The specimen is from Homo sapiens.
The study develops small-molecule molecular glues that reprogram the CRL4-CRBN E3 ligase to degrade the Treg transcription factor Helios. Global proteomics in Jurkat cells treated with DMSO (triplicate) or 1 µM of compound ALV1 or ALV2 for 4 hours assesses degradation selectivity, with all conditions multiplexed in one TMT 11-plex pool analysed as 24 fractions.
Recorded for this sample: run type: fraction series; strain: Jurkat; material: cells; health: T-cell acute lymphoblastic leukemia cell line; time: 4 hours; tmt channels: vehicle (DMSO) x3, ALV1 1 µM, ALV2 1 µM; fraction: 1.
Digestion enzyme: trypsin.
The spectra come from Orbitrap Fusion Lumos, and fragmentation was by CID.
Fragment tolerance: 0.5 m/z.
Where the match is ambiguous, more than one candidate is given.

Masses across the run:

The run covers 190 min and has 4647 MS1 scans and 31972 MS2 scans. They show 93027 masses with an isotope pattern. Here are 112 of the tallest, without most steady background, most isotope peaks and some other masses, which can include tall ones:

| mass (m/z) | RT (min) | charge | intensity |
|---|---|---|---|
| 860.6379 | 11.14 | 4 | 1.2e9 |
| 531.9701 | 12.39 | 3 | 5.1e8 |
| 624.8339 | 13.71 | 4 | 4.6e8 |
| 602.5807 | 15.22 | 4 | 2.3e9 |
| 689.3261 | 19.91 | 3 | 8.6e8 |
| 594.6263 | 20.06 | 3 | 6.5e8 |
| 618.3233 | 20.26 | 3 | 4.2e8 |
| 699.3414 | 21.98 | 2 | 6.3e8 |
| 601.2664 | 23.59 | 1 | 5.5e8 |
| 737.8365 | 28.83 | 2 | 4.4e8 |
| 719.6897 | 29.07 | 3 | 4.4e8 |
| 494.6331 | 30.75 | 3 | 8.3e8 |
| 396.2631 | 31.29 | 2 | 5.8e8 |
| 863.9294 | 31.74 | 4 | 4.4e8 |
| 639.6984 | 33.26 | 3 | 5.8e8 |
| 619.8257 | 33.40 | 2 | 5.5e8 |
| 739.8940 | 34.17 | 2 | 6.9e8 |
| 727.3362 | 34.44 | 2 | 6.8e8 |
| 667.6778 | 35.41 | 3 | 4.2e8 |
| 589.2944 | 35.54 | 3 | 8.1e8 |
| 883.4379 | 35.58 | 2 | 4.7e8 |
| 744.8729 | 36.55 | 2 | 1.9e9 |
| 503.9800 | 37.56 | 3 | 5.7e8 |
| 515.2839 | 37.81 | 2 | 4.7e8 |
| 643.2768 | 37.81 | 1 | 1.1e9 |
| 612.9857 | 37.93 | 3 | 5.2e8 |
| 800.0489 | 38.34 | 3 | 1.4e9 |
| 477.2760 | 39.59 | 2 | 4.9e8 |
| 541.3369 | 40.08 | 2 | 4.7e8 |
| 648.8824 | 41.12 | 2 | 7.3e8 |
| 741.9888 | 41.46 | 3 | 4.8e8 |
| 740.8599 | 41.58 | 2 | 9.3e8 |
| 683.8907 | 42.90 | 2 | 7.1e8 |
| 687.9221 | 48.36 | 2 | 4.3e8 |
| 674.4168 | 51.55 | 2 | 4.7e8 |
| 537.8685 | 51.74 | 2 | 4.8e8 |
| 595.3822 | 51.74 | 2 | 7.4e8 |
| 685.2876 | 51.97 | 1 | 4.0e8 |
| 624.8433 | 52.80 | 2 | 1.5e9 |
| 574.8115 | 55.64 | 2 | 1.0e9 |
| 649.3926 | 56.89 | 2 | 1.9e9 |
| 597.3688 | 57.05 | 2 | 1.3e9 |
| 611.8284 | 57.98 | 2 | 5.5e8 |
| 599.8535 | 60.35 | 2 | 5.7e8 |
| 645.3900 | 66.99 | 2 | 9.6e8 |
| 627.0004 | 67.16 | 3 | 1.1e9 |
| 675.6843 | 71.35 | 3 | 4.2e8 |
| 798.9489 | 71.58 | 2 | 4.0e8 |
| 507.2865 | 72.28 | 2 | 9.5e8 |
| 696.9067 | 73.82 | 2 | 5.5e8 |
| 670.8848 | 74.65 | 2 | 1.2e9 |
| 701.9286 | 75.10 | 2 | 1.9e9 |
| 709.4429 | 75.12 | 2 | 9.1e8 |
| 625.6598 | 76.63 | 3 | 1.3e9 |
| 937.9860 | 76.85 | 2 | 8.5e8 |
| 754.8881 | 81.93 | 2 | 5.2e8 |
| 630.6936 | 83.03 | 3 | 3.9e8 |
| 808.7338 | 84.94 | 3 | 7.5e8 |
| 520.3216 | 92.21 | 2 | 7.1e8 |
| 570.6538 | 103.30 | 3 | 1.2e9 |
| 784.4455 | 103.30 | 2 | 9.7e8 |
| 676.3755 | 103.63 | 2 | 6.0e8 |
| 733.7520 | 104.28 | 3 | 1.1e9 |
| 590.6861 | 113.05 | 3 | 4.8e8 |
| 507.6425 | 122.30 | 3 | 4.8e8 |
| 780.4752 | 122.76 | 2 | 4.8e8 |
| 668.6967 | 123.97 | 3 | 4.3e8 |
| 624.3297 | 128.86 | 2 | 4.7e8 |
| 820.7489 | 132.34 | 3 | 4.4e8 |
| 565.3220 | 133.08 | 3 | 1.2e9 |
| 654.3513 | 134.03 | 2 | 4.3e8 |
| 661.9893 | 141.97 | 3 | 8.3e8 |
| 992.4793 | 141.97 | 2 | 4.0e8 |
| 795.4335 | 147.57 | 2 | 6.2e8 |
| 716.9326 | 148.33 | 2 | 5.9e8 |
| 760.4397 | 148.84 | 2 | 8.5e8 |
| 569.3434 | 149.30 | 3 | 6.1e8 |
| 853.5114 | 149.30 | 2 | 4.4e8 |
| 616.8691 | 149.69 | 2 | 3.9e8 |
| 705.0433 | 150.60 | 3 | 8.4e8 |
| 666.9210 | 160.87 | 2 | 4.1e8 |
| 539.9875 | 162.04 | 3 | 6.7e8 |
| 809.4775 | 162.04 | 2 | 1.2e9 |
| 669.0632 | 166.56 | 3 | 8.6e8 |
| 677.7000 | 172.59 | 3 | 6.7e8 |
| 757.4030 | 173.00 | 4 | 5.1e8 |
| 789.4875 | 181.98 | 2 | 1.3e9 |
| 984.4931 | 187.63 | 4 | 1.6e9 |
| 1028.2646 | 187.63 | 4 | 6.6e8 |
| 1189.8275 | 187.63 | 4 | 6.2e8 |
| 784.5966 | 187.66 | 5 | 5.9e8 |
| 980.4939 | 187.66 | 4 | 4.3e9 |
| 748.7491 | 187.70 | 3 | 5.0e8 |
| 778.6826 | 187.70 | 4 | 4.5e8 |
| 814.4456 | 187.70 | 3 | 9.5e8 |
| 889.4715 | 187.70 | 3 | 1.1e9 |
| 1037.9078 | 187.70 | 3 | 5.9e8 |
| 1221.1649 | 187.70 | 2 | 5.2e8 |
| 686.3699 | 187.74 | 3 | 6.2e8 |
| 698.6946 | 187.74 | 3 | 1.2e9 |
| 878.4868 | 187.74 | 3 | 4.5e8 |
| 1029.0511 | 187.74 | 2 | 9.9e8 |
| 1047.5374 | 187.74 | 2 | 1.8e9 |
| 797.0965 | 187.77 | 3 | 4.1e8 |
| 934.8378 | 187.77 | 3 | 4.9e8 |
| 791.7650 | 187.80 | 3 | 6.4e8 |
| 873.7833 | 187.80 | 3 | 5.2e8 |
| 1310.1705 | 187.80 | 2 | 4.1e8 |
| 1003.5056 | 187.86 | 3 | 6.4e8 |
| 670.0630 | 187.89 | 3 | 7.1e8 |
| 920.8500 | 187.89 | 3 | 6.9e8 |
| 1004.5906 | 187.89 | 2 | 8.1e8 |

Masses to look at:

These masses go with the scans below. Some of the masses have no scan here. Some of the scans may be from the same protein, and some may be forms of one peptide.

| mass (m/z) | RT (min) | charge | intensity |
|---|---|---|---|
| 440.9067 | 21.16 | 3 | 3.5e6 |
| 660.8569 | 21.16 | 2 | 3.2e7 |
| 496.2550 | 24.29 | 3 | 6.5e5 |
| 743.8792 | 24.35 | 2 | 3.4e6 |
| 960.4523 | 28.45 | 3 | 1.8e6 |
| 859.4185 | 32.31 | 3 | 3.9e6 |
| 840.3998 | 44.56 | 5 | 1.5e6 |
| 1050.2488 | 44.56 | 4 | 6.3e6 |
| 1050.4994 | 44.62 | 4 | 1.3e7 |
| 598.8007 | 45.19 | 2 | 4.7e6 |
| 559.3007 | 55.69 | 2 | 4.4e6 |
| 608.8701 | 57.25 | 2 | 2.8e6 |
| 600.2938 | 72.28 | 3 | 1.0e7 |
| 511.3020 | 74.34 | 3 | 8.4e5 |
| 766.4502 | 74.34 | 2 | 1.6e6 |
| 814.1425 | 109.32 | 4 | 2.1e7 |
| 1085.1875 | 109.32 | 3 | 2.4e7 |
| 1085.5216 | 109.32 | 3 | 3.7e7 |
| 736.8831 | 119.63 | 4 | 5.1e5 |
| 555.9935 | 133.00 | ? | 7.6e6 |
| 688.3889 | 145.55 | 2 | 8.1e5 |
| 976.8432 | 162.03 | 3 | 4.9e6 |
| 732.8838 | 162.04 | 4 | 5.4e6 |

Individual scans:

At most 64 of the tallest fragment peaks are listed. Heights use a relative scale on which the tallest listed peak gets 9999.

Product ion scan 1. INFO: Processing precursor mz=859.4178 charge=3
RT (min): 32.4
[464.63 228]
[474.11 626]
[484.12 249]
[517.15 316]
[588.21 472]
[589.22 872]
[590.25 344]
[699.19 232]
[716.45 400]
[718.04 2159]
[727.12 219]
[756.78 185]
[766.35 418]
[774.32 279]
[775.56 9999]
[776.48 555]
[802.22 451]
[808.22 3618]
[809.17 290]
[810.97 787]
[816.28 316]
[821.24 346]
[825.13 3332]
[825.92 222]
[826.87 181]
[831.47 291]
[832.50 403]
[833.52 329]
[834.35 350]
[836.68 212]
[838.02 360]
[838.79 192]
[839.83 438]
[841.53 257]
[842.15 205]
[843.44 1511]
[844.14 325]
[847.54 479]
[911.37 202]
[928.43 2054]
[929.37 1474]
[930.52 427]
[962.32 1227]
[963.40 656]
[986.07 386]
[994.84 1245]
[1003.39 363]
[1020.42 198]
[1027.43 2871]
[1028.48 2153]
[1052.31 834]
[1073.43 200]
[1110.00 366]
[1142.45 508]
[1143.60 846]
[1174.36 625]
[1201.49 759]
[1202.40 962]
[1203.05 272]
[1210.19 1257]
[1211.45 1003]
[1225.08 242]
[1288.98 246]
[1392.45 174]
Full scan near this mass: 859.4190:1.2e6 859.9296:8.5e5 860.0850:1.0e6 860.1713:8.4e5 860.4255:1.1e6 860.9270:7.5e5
Labelled peaks: 774.32 (y_8), 831.47 (y_9), 928.43 (y_10), 464.63 (y_10(2+)), 1027.43 (y_11), 1142.45 (y_12), 808.22 (y_14(2+)), 994.84 (y_17(2+)), 1052.31 (y_18(2+)), 474.11 (b_2), 589.22 (b_3), 962.32 (b_6), 718.04 (b_8(2+)), 775.56 (b_9(2+)), 825.13 (b_10(2+)), 1201.49 (b_19(2+)), 911.37 (y_10-NH3), 929.37 (y_10 13C), 963.40 (b_6 13C), 1028.48 (y_11 13C)
Proposed sequence: [+229.1629]-EDDEEDK[+229.1629]DDVPGPSTGGSLR, firm
Protein: Ubiquitin carboxyl-terminal hydrolase 11 (USP11, P51784)

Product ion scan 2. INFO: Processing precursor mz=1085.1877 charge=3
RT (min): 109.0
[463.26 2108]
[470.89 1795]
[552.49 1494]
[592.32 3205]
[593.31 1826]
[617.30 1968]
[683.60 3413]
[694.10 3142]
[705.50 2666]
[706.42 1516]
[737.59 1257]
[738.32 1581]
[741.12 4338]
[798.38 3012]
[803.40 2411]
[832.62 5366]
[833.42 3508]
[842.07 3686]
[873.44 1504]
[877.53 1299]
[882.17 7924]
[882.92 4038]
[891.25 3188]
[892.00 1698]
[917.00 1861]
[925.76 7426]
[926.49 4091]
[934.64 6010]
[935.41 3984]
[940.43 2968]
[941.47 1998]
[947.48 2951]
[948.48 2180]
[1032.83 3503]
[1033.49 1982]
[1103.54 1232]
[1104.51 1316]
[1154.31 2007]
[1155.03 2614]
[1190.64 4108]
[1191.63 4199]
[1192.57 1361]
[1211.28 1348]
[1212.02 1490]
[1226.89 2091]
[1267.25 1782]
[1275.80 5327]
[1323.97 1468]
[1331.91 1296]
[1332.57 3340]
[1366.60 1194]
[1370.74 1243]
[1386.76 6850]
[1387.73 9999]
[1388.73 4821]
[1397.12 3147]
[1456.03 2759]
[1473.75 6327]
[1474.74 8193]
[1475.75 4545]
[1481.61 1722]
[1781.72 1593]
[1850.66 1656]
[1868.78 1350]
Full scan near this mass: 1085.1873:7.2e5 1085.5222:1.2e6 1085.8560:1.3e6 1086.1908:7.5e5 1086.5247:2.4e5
Labelled peaks: 463.26 (y_2), 592.32 (y_3), 705.50 (y_4), 833.42 (y_5), 947.48 (y_6), 1190.64 (y_8), 1386.76 (y_10), 694.10 (y_10(2+)), 1473.75 (y_11), 737.59 (y_11(2+)), 617.30 (b_4), 803.40 (b_5), 940.43 (b_6), 470.89 (b_6(2+)), 1103.54 (b_7), 552.49 (b_7(2+)), 683.60 (b_9(2+)), 741.12 (b_10(2+)), 891.25 (b_13(2+)), 934.64 (b_14(2+)), 1032.83 (b_16(2+)), 1154.31 (b_18(2+)), 1211.28 (b_19(2+)), 1331.91 (b_21(2+)), 706.42 (y_4 13C), 941.47 (b_6 13C), 948.48 (y_6 13C)
Proposed sequence: [+229.1629]-DSGQWHYFDDNSVSPVNENQIESK[+229.1629], firm
Protein: Ubiquitin carboxyl-terminal hydrolase 11 (USP11, P51784)

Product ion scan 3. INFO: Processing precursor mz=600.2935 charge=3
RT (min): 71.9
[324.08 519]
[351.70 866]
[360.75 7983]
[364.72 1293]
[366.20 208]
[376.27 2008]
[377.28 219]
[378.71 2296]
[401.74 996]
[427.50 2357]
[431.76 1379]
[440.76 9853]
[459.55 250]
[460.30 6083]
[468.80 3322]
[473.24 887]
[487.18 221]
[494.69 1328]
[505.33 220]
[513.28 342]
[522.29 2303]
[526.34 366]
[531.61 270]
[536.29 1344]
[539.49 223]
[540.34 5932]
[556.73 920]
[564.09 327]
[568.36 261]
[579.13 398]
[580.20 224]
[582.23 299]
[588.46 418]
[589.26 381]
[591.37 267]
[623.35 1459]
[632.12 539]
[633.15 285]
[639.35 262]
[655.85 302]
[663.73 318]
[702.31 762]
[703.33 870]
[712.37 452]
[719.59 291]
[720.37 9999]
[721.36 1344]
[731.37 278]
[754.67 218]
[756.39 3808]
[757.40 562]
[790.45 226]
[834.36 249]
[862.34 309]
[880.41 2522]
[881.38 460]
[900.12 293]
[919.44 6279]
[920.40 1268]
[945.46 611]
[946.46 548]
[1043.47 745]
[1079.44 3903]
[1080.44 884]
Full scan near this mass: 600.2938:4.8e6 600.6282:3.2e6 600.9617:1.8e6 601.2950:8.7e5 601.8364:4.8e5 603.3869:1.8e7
Labelled peaks: 376.27 (y_1), 536.29 (y_2), 623.35 (y_3), 720.37 (y_4), 360.75 (y_4(2+)), 880.41 (y_5), 440.76 (y_5(2+)), 1043.47 (y_6), 522.29 (y_6(2+)), 663.73 (y_8(2+)), 473.24 (b_2), 756.39 (b_4), 378.71 (b_4(2+)), 919.44 (b_5), 460.30 (b_5(2+)), 1079.44 (b_6), 540.34 (b_6(2+)), 431.76 (y_5-H2O(2+)), 703.33 (y_4-NH3 or b_9-H2O(2+)), 377.28 (y_1 13C), 721.36 (y_4 13C), 757.40 (b_4 13C), 881.38 (y_5 13C), 920.40 (b_5 13C), 1080.44 (b_6 13C)
Proposed sequence: [+229.1629]-ENPWYC[+57.0215]PSC[+57.0215]K[+229.1629], firm
Protein: Ubiquitin carboxyl-terminal hydrolase 11 (USP11, P51784)

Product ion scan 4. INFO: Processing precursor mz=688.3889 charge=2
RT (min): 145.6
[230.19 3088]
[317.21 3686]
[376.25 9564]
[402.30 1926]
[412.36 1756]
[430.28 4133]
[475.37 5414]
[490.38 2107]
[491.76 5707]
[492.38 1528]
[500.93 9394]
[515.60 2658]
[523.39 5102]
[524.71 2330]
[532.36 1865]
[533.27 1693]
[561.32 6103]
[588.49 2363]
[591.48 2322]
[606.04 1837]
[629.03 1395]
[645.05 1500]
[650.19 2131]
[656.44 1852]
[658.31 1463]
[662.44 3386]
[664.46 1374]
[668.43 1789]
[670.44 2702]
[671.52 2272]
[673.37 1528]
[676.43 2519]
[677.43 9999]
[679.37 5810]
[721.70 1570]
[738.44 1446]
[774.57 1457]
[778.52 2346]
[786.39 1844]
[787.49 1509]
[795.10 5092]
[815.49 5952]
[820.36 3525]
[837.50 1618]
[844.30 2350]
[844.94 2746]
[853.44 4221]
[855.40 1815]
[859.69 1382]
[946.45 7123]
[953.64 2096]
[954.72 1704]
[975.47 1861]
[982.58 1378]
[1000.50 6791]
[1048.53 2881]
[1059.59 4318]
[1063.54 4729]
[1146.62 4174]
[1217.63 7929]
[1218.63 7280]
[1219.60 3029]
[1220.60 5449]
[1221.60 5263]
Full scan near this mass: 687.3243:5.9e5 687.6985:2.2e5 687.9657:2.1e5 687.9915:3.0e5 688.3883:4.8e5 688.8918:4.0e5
Labelled peaks: 376.25 (y_1), 523.39 (y_2), 815.49 (y_4), 946.45 (y_5), 1059.59 (y_6), 317.21 (b_1), 430.28 (b_2), 561.32 (b_3), 853.44 (b_5), 1000.50 (b_6), 668.43 (y_3-H2O), 412.36 (b_2-H2O), 982.58 (b_6-H2O), 402.30 (a_2), 679.37 (precursor-H2O(2+))
Proposed sequence: [+229.1629]-SLMEYFK[+229.1629], tentative
Protein: AF4/FMR2 family member 2 (AFF2, P51816), if the peptide is right

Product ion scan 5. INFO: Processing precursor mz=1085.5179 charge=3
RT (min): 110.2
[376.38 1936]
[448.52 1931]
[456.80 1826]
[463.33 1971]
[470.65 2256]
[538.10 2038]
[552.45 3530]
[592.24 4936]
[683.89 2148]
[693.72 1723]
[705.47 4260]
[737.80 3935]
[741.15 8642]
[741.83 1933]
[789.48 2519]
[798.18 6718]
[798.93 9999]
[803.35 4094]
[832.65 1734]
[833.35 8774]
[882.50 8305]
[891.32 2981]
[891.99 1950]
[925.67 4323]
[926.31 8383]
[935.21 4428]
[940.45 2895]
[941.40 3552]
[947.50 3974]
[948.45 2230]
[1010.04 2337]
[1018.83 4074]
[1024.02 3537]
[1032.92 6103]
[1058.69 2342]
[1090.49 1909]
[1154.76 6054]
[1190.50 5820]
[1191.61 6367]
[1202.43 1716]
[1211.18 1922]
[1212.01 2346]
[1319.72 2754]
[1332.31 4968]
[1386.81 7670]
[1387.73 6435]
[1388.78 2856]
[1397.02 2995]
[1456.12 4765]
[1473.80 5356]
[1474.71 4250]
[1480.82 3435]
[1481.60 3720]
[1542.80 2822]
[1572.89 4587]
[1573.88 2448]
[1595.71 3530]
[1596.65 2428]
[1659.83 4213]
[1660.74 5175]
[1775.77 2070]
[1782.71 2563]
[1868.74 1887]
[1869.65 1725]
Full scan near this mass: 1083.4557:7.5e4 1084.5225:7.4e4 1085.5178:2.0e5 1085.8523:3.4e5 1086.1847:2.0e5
Compared with scan 2, this peptide measures about 0.99 Da heavier. Shared peaks include that scan's y_3, y_4, y_5, y_6, y_8, y_10, y_10(2+) and y_11.
Labelled peaks: 376.38 (y_1), 463.33 (y_2), 592.24 (y_3), 705.47 (y_4), 833.35 (y_5), 947.50 (y_6), 1190.50 (y_8), 1386.81 (y_10), 693.72 (y_10(2+)), 1473.80 (y_11), 1572.89 (y_12), 1659.83 (y_13), 1319.72 (y_20(2+)), 1456.12 (y_23(2+)), 803.35 (b_5), 940.45 (b_6), 470.65 (b_6(2+)), 552.45 (b_7(2+)), 1480.82 (b_10), 741.15 (b_10(2+)), 1595.71 (b_11), 798.18 (b_11(2+)), 891.32 (b_13(2+)), 1868.74 (b_14), 935.21 (b_14(2+)), 1032.92 (b_16(2+)), 1154.76 (b_18(2+)), 1212.01 (b_19(2+)), 1332.31 (b_21(2+)), 1397.02 (b_22(2+)), 789.48 (b_11-H2O(2+)), 882.50 (b_13-H2O(2+)), 1024.02 (b_16-H2O(2+)), 1202.43 (b_19-H2O(2+)), 948.45 (y_6 13C), 1387.73 (y_10 13C), 1474.71 (y_11 13C), 1573.88 (y_12 13C), 1596.65 (b_11 13C), 1660.74 (y_13 13C), 1869.65 (b_14 13C)
Proposed sequence: [+229.1629]-DSGQWHYFDDN[+0.9840]SVSPVNENQIESK[+229.1629], fair
Protein: Ubiquitin carboxyl-terminal hydrolase 11 (USP11, P51784), if the peptide is right

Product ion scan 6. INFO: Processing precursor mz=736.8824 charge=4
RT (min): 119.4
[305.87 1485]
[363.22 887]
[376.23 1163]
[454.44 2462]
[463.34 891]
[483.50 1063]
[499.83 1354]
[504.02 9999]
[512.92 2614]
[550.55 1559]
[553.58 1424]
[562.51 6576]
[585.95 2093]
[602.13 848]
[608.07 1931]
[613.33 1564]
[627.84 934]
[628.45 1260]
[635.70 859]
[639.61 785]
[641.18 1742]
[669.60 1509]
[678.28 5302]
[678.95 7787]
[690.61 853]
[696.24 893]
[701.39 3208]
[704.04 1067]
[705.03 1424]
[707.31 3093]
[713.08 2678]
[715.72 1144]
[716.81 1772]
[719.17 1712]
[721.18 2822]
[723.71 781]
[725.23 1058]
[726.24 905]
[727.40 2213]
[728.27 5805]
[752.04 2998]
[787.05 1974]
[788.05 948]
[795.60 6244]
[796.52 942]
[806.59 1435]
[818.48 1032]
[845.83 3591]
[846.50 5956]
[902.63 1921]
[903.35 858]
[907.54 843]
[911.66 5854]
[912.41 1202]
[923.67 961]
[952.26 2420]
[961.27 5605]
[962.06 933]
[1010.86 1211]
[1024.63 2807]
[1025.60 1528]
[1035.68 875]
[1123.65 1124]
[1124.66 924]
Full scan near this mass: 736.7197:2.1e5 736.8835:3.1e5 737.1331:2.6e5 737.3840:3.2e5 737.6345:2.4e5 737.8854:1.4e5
Labelled peaks: 376.23 (y_1), 305.87 (y_3(2+)), 725.23 (y_4), 363.22 (y_4(2+)), 499.83 (y_6(2+)), 585.95 (y_8(2+)), 752.04 (y_11(2+)), 845.83 (y_13(2+)), 911.66 (y_14(2+)), 961.27 (y_15(2+)), 1010.86 (y_16(2+)), 613.33 (b_4), 727.40 (b_5), 1024.63 (b_8), 1123.65 (b_9), 562.51 (b_9(2+)), 923.67 (b_16(2+)), 907.54 (b_7-H2O), 713.08 (b_12-H2O(2+)), 678.28 (b_11(2+) or y_10(2+)), 795.60 (y_12(2+) or b_13(2+)), 1025.60 (b_8 13C), 1124.66 (b_9 13C)
Proposed sequence: [+229.1629]-VNAVNPTVVMTSM[+15.9949]GQATWSDPHK[+229.1629], good
Protein: L-xylulose reductase (DCXR, Q7Z4W1)

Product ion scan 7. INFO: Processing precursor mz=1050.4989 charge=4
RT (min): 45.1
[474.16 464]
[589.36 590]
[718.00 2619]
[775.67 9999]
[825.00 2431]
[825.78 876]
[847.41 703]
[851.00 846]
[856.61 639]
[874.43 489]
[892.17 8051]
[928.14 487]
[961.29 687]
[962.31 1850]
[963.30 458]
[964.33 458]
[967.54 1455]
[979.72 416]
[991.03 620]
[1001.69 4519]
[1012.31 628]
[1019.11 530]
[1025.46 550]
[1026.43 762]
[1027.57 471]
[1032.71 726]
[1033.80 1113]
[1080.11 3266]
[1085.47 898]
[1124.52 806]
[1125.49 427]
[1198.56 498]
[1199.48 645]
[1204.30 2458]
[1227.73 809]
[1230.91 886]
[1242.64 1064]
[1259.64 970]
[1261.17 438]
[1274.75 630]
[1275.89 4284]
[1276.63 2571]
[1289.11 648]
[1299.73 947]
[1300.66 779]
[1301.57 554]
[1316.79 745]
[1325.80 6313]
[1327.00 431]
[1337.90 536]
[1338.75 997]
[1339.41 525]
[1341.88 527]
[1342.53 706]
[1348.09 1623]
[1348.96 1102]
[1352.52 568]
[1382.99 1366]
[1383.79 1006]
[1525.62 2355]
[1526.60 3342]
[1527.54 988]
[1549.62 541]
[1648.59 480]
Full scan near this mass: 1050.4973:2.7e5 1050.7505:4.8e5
Labelled peaks: 874.43 (y_9), 1299.73 (y_13), 1525.62 (y_15), 1198.56 (y_24(2+)), 1275.89 (y_26(2+)), 851.00 (y_26(3+)), 1382.99 (y_28(2+)), 474.16 (b_2), 589.36 (b_3), 847.41 (b_5), 962.31 (b_6), 1549.62 (b_9), 775.67 (b_9(2+)), 1648.59 (b_10), 825.00 (b_10(2+)), 892.17 (b_21(3+)), 1085.47 (b_26(3+)), 718.00 (b_8(2+) or b_4), 963.30 (b_6 13C), 1300.66 (y_13 13C)
Proposed sequence: [+229.1629]-EDDEEDK[+229.1629]DDVPGPSTGGSLRDPEPEQAGPSSGVTNR picked at isotope +1, good
Protein: Ubiquitin carboxyl-terminal hydrolase 11 (USP11, P51784)

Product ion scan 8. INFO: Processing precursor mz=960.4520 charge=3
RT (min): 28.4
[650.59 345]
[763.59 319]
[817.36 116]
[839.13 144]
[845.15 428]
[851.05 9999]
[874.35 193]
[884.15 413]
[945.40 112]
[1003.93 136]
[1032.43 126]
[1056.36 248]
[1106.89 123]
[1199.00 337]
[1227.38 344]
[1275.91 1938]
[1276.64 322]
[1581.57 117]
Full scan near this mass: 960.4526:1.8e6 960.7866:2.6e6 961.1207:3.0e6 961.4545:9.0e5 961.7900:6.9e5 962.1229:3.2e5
Labelled peaks: 817.36 (y_8), 874.35 (y_9), 945.40 (y_10), 650.59 (y_13(2+)), 763.59 (y_15(2+)), 1199.00 (y_24(2+)), 1227.38 (y_25(2+)), 1275.91 (y_26(2+)), 851.05 (y_26(3+)), 884.15 (y_27(3+))
Proposed sequence: DDVPGPSTGGSLRDPEPEQAGPSSGVTNR, good
Protein: Ubiquitin carboxyl-terminal hydrolase 11 (USP11, P51784)

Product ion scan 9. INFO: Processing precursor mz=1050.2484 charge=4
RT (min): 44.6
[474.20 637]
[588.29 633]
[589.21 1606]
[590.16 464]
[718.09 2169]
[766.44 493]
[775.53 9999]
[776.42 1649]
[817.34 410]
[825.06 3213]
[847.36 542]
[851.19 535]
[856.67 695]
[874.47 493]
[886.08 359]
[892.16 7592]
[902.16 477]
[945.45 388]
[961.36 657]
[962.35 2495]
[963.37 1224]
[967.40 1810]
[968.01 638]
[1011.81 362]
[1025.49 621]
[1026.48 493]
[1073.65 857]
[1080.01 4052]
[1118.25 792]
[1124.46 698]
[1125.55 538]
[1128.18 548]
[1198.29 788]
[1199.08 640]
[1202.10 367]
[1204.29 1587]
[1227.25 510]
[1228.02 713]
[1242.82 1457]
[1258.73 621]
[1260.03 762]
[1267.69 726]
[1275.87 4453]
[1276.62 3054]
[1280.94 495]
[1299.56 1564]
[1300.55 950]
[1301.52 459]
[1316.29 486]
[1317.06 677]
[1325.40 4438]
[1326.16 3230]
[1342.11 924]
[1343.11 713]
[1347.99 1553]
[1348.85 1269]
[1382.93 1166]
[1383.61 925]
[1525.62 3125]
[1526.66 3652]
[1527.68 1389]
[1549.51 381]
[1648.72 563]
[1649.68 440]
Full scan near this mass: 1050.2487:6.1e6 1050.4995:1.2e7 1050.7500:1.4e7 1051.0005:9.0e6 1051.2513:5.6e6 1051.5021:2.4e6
Relative to scan 8, this peptide measures about 1318.63 Da heavier. Shared peaks include scan 8's y_8, y_9, y_10, y_25(2+) and y_26(2+).
Labelled peaks: 817.34 (y_8), 874.47 (y_9), 945.45 (y_10), 1299.56 (y_13), 1525.62 (y_15), 1227.25 (y_25(2+)), 1275.87 (y_26(2+)), 1325.40 (y_27(2+)), 1382.93 (y_28(2+)), 1204.29 (y_33(3+)), 474.20 (b_2), 589.21 (b_3), 847.36 (b_5), 962.35 (b_6), 1549.51 (b_9), 775.53 (b_9(2+)), 1648.72 (b_10), 825.06 (b_10(2+)), 892.16 (b_21(3+)), 967.40 (b_23(3+)), 1342.11 (b_35(3+)), 718.09 (b_8(2+) or b_4), 590.16 (b_3 13C), 963.37 (b_6 13C), 1300.55 (y_13 13C), 1526.66 (y_15 13C), 1649.68 (b_10 13C)
Proposed sequence: [+229.1629]-EDDEEDK[+229.1629]DDVPGPSTGGSLRDPEPEQAGPSSGVTNR, firm
Protein: Ubiquitin carboxyl-terminal hydrolase 11 (USP11, P51784)

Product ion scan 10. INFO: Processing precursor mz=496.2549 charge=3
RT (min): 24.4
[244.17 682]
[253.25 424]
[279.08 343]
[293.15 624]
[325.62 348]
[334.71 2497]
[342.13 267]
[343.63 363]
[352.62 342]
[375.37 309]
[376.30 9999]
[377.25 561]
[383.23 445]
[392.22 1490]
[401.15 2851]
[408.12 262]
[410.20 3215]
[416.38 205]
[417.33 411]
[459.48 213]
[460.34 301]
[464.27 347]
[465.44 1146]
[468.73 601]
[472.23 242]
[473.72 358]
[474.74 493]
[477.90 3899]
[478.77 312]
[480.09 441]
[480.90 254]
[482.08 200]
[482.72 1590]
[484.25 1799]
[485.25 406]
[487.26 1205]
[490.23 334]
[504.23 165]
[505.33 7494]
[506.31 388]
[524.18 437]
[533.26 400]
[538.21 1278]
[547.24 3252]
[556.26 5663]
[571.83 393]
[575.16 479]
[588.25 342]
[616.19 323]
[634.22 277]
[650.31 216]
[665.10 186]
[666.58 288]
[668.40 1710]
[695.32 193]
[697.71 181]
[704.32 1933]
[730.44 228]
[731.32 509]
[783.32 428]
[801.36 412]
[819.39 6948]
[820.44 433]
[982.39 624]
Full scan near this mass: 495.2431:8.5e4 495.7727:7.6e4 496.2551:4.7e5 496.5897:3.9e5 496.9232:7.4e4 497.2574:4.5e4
Labelled peaks: 376.30 (y_1), 505.33 (y_2), 668.40 (y_3), 334.71 (y_3(2+)), 783.32 (y_4), 392.22 (y_4(2+)), 704.32 (b_4), 819.39 (b_5), 410.20 (b_5(2+)), 982.39 (b_6), 487.26 (y_2-H2O), 801.36 (b_5-H2O), 401.15 (b_5-H2O(2+)), 482.72 (b_6-H2O(2+)), 547.24 (a_3 or b_7-H2O(2+)), 556.26 (b_7(2+) or y_7(2+)), 506.31 (y_2 13C), 820.44 (b_5 13C)
Proposed sequence: [+229.1629]-M[+15.9949]TPEDYEK[+229.1629], firm
Protein: NmrA-like family domain-containing protein 1 (NMRAL1, Q9HBL8)

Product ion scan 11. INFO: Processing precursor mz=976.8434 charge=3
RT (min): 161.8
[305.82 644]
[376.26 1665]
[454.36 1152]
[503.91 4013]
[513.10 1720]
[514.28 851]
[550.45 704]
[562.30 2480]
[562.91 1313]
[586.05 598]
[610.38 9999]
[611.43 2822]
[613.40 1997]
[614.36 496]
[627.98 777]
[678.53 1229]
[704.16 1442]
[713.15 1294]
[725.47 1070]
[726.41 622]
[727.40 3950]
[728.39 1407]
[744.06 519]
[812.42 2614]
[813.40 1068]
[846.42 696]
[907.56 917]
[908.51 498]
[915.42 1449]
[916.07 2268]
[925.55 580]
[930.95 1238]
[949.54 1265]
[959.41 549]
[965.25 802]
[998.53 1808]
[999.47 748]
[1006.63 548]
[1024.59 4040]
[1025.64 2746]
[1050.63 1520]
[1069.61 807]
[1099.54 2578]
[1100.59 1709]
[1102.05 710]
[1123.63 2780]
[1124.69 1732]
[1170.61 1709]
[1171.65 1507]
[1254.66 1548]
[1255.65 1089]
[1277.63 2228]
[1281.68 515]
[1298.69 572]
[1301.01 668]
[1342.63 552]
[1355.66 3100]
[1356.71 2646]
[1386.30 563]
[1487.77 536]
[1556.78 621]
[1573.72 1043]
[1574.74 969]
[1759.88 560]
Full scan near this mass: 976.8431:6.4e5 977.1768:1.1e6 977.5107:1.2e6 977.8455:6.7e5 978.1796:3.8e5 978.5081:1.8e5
Relative to scan 6, the neutral mass is about 15.99 Da lighter. Recurring here: scan 6's b_5, b_8, b_9, b_9(2+), y_1, y_3(2+), y_4 and y_8(2+). Shifted by that mass, divided by the ion's charge: that scan's b_16(2+) to 915.42, y_11(2+) to 744.06.
Labelled peaks: 376.26 (y_1), 610.38 (y_3), 305.82 (y_3(2+)), 725.47 (y_4), 812.42 (y_5), 998.53 (y_6), 1099.54 (y_7), 550.45 (y_7(2+)), 1170.61 (y_8), 586.05 (y_8(2+)), 1298.69 (y_9), 1355.66 (y_10), 744.06 (y_11(2+)), 1102.05 (y_18(2+)), 613.40 (b_4), 727.40 (b_5), 925.55 (b_7), 1024.59 (b_8), 1123.63 (b_9), 562.30 (b_9(2+)), 1254.66 (b_10), 627.98 (b_10(2+)), 915.42 (b_16(2+)), 1281.68 (y_9-NH3), 907.56 (b_7-H2O), 1006.63 (b_8-H2O), 713.15 (b_12-H2O(2+)), 678.53 (b_11(2+) or y_10(2+)), 1573.72 (y_12 or b_13), 611.43 (y_3 13C), 614.36 (b_4 13C), 726.41 (y_4 13C), 728.39 (b_5 13C), 813.40 (y_5 13C), 999.47 (y_6 13C), 1025.64 (b_8 13C), 1100.59 (y_7 13C), 1124.69 (b_9 13C), 1171.65 (y_8 13C), 1255.65 (b_10 13C), 1356.71 (y_10 13C)
Proposed sequence: [+229.1629]-VNAVNPTVVMTSMGQATWSDPHK[+229.1629], firm
Protein: L-xylulose reductase (DCXR, Q7Z4W1)

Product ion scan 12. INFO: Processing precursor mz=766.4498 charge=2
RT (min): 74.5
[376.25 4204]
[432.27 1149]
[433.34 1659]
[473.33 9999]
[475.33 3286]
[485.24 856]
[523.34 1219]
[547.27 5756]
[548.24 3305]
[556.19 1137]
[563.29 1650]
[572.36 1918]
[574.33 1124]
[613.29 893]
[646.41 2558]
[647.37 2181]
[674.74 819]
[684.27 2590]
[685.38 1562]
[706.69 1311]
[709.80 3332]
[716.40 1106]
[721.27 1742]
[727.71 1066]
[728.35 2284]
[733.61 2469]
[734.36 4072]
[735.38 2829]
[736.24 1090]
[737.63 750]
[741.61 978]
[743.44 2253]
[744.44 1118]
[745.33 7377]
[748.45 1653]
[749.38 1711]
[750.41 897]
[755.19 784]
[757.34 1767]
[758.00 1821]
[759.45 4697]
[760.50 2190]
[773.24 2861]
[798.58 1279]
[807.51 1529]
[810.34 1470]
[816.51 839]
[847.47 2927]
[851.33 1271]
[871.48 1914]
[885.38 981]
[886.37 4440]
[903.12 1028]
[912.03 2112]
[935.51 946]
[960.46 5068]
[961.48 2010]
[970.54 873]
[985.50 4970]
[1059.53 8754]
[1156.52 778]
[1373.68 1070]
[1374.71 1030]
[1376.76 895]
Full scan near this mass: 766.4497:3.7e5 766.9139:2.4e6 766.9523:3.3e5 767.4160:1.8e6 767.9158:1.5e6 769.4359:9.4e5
Labelled peaks: 376.25 (y_1), 473.33 (y_2), 572.36 (y_3), 798.58 (y_5), 734.36 (b_4), 847.47 (b_5), 960.46 (b_6), 1059.53 (b_7), 1156.52 (b_8), 716.40 (b_4-H2O), 757.34 (precursor-H2O(2+)), 961.48 (b_6 13C)
Proposed sequence: [+229.1629]-TC[+57.0215]NEIIVPK[+229.1629], firm
Protein: Hemogen (HEMGN, Q9BXL5)

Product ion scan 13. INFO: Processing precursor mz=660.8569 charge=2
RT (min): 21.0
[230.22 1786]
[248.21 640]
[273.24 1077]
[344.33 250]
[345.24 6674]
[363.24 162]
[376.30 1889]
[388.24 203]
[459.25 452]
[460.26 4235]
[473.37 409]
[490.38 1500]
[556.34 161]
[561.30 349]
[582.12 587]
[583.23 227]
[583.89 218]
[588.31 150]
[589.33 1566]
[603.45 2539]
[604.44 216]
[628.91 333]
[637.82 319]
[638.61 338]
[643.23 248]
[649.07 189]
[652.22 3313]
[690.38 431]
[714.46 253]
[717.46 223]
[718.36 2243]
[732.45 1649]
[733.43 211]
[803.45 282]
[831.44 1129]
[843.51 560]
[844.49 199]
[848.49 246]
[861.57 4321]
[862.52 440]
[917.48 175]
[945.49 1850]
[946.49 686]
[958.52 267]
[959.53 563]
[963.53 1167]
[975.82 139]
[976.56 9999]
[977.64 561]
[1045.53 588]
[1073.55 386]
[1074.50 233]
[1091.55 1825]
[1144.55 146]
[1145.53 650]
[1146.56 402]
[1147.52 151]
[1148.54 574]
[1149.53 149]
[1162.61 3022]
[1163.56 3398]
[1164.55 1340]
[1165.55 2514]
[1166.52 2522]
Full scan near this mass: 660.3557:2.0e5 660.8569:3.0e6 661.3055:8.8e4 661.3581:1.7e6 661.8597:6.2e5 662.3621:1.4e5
Labelled peaks: 376.30 (y_1), 848.49 (y_5), 976.56 (y_7), 345.24 (b_1), 473.37 (b_3), 588.31 (b_4), 717.46 (b_5), 945.49 (b_7), 831.44 (y_5-NH3), 958.52 (y_7-H2O), 959.53 (y_7-NH3), 388.24 (a_2), 652.22 (precursor-H2O(2+)), 946.49 (b_7 13C), 977.64 (y_7 13C)
Proposed sequence: [+229.1629]-DAGDEDLK[+229.1629], good
Protein: DnaJ homolog subfamily B member 14 (DNAJB14, Q8TBM8)

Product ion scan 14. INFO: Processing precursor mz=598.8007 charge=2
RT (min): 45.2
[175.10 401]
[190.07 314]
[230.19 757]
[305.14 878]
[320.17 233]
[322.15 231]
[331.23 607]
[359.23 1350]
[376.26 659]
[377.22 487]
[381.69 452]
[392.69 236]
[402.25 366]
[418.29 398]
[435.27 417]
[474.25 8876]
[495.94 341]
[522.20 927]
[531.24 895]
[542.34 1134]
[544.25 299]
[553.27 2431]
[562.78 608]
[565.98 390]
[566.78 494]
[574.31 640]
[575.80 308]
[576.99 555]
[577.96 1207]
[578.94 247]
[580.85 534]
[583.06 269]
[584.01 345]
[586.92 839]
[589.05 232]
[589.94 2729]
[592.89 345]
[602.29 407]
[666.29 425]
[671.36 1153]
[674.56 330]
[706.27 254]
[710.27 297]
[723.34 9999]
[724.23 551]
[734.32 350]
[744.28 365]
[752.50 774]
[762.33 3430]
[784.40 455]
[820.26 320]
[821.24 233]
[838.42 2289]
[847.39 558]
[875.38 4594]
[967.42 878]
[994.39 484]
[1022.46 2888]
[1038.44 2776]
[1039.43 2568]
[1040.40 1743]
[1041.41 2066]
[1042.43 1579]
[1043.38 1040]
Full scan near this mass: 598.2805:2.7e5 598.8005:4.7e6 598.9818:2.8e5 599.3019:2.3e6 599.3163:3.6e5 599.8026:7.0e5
Labelled peaks: 175.10 (y_1), 322.15 (y_2), 435.27 (y_3), 666.29 (y_5), 723.34 (y_6), 838.42 (y_7), 359.23 (b_1), 474.25 (b_2), 531.24 (b_3), 602.29 (b_4), 762.33 (b_5), 875.38 (b_6), 1022.46 (b_7), 305.14 (y_2-NH3), 418.29 (y_3-NH3), 706.27 (y_6-NH3), 744.28 (b_5-H2O), 331.23 (a_1), 574.31 (a_4), 734.32 (a_5), 847.39 (a_6), 589.94 (precursor-H2O(2+)), 724.23 (y_6 13C)
Proposed sequence: [+229.1629]-EDGAC[+57.0215]LFR, firm
Protein: OTU domain-containing protein 5 (OTUD5, Q96G74)

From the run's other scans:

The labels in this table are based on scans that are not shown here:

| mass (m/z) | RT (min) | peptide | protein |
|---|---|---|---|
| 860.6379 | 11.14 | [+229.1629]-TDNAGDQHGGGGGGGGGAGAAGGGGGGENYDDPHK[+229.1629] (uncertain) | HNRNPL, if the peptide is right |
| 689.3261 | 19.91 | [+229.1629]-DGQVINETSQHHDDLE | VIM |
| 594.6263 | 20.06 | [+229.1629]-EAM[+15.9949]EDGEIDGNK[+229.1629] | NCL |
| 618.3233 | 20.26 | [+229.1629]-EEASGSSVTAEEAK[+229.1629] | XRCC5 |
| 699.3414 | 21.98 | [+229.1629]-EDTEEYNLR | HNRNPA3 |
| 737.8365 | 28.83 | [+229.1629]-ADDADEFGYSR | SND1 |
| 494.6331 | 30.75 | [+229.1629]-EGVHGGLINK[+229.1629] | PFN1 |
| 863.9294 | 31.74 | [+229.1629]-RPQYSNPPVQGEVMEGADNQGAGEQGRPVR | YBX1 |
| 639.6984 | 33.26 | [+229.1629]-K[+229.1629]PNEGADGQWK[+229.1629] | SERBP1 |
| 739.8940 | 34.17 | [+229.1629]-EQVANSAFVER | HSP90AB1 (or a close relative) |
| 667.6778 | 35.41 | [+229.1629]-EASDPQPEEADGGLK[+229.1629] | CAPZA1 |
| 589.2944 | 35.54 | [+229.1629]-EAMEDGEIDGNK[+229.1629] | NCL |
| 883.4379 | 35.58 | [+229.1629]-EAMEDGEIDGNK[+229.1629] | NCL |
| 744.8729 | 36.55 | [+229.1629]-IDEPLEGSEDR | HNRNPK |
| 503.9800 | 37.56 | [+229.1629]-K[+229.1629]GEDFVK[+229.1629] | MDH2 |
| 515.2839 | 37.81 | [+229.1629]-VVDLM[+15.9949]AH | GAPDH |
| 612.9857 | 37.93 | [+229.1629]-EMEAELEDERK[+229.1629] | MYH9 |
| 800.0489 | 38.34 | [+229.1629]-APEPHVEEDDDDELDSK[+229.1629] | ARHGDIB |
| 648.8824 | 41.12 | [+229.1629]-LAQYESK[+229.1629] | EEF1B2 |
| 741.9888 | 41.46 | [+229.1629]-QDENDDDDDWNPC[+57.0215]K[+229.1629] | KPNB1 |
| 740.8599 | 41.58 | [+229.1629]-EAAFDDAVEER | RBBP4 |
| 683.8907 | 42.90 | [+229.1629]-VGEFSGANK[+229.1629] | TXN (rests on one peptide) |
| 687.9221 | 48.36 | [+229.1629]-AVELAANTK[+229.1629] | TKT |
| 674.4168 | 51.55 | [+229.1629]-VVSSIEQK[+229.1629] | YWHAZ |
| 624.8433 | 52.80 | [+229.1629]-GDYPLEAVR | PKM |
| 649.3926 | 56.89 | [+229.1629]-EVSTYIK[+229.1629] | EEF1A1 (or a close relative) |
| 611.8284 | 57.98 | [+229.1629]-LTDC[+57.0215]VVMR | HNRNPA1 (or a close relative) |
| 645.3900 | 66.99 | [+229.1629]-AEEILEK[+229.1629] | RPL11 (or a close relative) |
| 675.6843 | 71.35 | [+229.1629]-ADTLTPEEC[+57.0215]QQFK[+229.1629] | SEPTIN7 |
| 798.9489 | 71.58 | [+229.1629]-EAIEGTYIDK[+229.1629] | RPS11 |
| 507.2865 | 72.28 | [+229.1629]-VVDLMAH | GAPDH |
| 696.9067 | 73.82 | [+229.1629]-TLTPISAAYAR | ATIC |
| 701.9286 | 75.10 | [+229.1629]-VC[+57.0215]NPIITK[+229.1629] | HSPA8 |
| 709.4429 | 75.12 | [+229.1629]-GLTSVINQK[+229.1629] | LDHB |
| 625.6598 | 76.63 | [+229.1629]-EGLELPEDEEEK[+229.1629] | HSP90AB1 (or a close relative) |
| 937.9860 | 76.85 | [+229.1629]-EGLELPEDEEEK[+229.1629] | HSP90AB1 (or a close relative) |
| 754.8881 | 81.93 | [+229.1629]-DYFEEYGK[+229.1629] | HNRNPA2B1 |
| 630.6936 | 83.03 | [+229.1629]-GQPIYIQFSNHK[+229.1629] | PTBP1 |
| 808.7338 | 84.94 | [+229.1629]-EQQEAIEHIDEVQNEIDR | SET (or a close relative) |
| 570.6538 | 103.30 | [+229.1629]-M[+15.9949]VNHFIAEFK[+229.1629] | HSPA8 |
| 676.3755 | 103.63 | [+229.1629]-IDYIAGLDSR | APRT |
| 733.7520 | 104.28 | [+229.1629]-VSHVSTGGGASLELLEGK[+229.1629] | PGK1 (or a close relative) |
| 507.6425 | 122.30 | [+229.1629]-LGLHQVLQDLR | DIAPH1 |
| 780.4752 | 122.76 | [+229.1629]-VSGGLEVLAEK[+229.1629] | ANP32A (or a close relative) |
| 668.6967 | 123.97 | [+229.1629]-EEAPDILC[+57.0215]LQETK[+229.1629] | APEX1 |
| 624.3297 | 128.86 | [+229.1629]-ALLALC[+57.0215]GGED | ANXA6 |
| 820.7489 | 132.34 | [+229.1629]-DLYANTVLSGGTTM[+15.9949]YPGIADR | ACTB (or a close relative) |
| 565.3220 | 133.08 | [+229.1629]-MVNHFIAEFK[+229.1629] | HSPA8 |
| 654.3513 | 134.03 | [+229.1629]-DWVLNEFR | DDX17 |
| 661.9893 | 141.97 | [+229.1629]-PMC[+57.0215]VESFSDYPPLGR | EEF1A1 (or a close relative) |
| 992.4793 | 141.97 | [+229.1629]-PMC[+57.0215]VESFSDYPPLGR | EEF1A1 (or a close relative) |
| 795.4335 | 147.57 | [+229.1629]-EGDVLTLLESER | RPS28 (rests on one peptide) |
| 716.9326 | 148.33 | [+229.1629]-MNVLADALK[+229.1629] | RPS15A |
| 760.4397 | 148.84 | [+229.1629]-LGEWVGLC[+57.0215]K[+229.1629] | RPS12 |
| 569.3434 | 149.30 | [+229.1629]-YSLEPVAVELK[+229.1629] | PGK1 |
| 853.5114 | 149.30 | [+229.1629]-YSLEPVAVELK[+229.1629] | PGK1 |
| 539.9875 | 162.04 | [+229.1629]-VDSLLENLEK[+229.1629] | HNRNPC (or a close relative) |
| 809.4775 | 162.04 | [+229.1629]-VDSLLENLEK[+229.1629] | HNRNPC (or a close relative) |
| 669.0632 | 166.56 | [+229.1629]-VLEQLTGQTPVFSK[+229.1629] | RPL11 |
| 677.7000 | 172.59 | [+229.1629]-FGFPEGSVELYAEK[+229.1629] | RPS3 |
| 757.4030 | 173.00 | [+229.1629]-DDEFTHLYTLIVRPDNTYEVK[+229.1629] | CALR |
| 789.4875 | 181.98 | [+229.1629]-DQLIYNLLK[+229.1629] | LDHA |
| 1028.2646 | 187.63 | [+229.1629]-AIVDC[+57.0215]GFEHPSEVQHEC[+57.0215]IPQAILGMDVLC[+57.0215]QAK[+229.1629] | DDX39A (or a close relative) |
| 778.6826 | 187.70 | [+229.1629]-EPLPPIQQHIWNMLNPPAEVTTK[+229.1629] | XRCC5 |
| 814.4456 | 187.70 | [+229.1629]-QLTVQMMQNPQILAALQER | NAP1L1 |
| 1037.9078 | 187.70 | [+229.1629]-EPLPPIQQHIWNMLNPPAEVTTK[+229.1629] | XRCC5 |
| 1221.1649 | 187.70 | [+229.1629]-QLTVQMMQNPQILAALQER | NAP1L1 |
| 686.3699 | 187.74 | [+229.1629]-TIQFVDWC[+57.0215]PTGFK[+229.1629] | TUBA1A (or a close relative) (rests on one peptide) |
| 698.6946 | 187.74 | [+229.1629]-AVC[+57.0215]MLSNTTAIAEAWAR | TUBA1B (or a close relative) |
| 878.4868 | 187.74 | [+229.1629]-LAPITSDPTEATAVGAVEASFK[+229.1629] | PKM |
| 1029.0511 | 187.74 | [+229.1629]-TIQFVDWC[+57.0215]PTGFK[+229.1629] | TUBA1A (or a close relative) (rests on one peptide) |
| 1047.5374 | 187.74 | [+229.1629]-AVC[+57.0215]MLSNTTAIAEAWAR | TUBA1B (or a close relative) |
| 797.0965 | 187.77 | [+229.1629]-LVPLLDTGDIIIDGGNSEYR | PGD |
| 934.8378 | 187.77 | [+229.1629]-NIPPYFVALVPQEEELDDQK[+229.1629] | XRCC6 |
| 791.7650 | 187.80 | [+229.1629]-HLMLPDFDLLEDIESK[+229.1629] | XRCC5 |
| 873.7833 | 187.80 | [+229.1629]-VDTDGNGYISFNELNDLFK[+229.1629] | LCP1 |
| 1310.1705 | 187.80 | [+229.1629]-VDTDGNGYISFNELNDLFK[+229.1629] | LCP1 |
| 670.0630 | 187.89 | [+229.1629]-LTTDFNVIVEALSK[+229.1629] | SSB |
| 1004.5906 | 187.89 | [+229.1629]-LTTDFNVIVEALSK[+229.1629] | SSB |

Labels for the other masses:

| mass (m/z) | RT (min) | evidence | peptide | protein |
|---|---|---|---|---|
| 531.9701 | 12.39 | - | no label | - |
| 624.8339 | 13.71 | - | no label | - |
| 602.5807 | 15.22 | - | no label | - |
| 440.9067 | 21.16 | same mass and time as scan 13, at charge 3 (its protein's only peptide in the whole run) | [+229.1629]-DAGDEDLK[+229.1629] | DNAJB14 (rests on one peptide) |
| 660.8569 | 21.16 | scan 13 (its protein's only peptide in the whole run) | [+229.1629]-DAGDEDLK[+229.1629] | DNAJB14 (rests on one peptide) |
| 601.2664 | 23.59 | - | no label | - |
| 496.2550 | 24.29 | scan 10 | [+229.1629]-M[+15.9949]TPEDYEK[+229.1629] | NMRAL1 |
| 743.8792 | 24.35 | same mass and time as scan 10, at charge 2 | [+229.1629]-M[+15.9949]TPEDYEK[+229.1629] | NMRAL1 |
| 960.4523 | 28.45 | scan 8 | DDVPGPSTGGSLRDPEPEQAGPSSGVTNR | USP11 |
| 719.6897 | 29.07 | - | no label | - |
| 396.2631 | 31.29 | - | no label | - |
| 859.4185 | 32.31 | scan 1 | [+229.1629]-EDDEEDK[+229.1629]DDVPGPSTGGSLR | USP11 |
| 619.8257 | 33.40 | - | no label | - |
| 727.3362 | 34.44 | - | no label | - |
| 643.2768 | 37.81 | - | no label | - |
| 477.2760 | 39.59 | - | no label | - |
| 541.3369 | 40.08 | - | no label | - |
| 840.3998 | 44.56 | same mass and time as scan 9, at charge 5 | [+229.1629]-EDDEEDK[+229.1629]DDVPGPSTGGSLRDPEPEQAGPSSGVTNR | USP11 |
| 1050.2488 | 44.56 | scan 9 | [+229.1629]-EDDEEDK[+229.1629]DDVPGPSTGGSLRDPEPEQAGPSSGVTNR | USP11 |
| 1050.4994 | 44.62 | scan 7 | [+229.1629]-EDDEEDK[+229.1629]DDVPGPSTGGSLRDPEPEQAGPSSGVTNR picked at isotope +1 | USP11 |
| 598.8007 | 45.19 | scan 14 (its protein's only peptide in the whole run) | [+229.1629]-EDGAC[+57.0215]LFR | OTUD5 (rests on one peptide) |
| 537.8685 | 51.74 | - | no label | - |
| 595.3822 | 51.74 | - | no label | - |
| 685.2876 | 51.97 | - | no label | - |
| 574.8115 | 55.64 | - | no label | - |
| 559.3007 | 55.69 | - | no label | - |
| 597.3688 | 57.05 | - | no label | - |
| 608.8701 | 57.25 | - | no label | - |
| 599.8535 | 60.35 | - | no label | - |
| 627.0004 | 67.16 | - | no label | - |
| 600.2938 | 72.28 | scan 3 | [+229.1629]-ENPWYC[+57.0215]PSC[+57.0215]K[+229.1629] | USP11 |
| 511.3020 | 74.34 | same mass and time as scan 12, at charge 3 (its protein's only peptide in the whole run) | [+229.1629]-TC[+57.0215]NEIIVPK[+229.1629] | HEMGN (rests on one peptide) |
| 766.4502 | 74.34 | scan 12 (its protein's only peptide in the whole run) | [+229.1629]-TC[+57.0215]NEIIVPK[+229.1629] | HEMGN (rests on one peptide) |
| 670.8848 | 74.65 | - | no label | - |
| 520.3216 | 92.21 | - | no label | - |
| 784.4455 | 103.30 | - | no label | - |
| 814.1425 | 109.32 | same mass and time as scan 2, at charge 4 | [+229.1629]-DSGQWHYFDDNSVSPVNENQIESK[+229.1629] | USP11 |
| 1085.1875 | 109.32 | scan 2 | [+229.1629]-DSGQWHYFDDNSVSPVNENQIESK[+229.1629] | USP11 |
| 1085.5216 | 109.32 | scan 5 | [+229.1629]-DSGQWHYFDDN[+0.9840]SVSPVNENQIESK[+229.1629] (uncertain) | USP11, if the peptide is right |
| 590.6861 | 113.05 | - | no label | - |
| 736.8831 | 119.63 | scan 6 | [+229.1629]-VNAVNPTVVMTSM[+15.9949]GQATWSDPHK[+229.1629] | DCXR |
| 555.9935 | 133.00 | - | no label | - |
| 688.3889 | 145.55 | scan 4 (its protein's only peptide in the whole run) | [+229.1629]-SLMEYFK[+229.1629] (uncertain) | AFF2, if the peptide is right (rests on one peptide) |
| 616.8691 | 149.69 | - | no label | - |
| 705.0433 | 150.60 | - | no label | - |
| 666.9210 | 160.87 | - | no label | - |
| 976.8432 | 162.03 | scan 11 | [+229.1629]-VNAVNPTVVMTSMGQATWSDPHK[+229.1629] | DCXR |
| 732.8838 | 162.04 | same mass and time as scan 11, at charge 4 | [+229.1629]-VNAVNPTVVMTSMGQATWSDPHK[+229.1629] | DCXR |
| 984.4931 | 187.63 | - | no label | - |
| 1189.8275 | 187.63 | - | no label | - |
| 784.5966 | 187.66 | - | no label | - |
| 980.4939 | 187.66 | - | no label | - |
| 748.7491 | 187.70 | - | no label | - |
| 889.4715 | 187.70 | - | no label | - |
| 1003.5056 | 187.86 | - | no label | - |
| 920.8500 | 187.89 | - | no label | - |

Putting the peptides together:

- Scans 1, 2, 3, 7, 8 and 9: 5 peptides of Ubiquitin carboxyl-terminal hydrolase 11 (USP11, P51784). These scans cover residues 658-693, 797-806 and 897-920 of its 963 residues. Scan 5 may belong here too.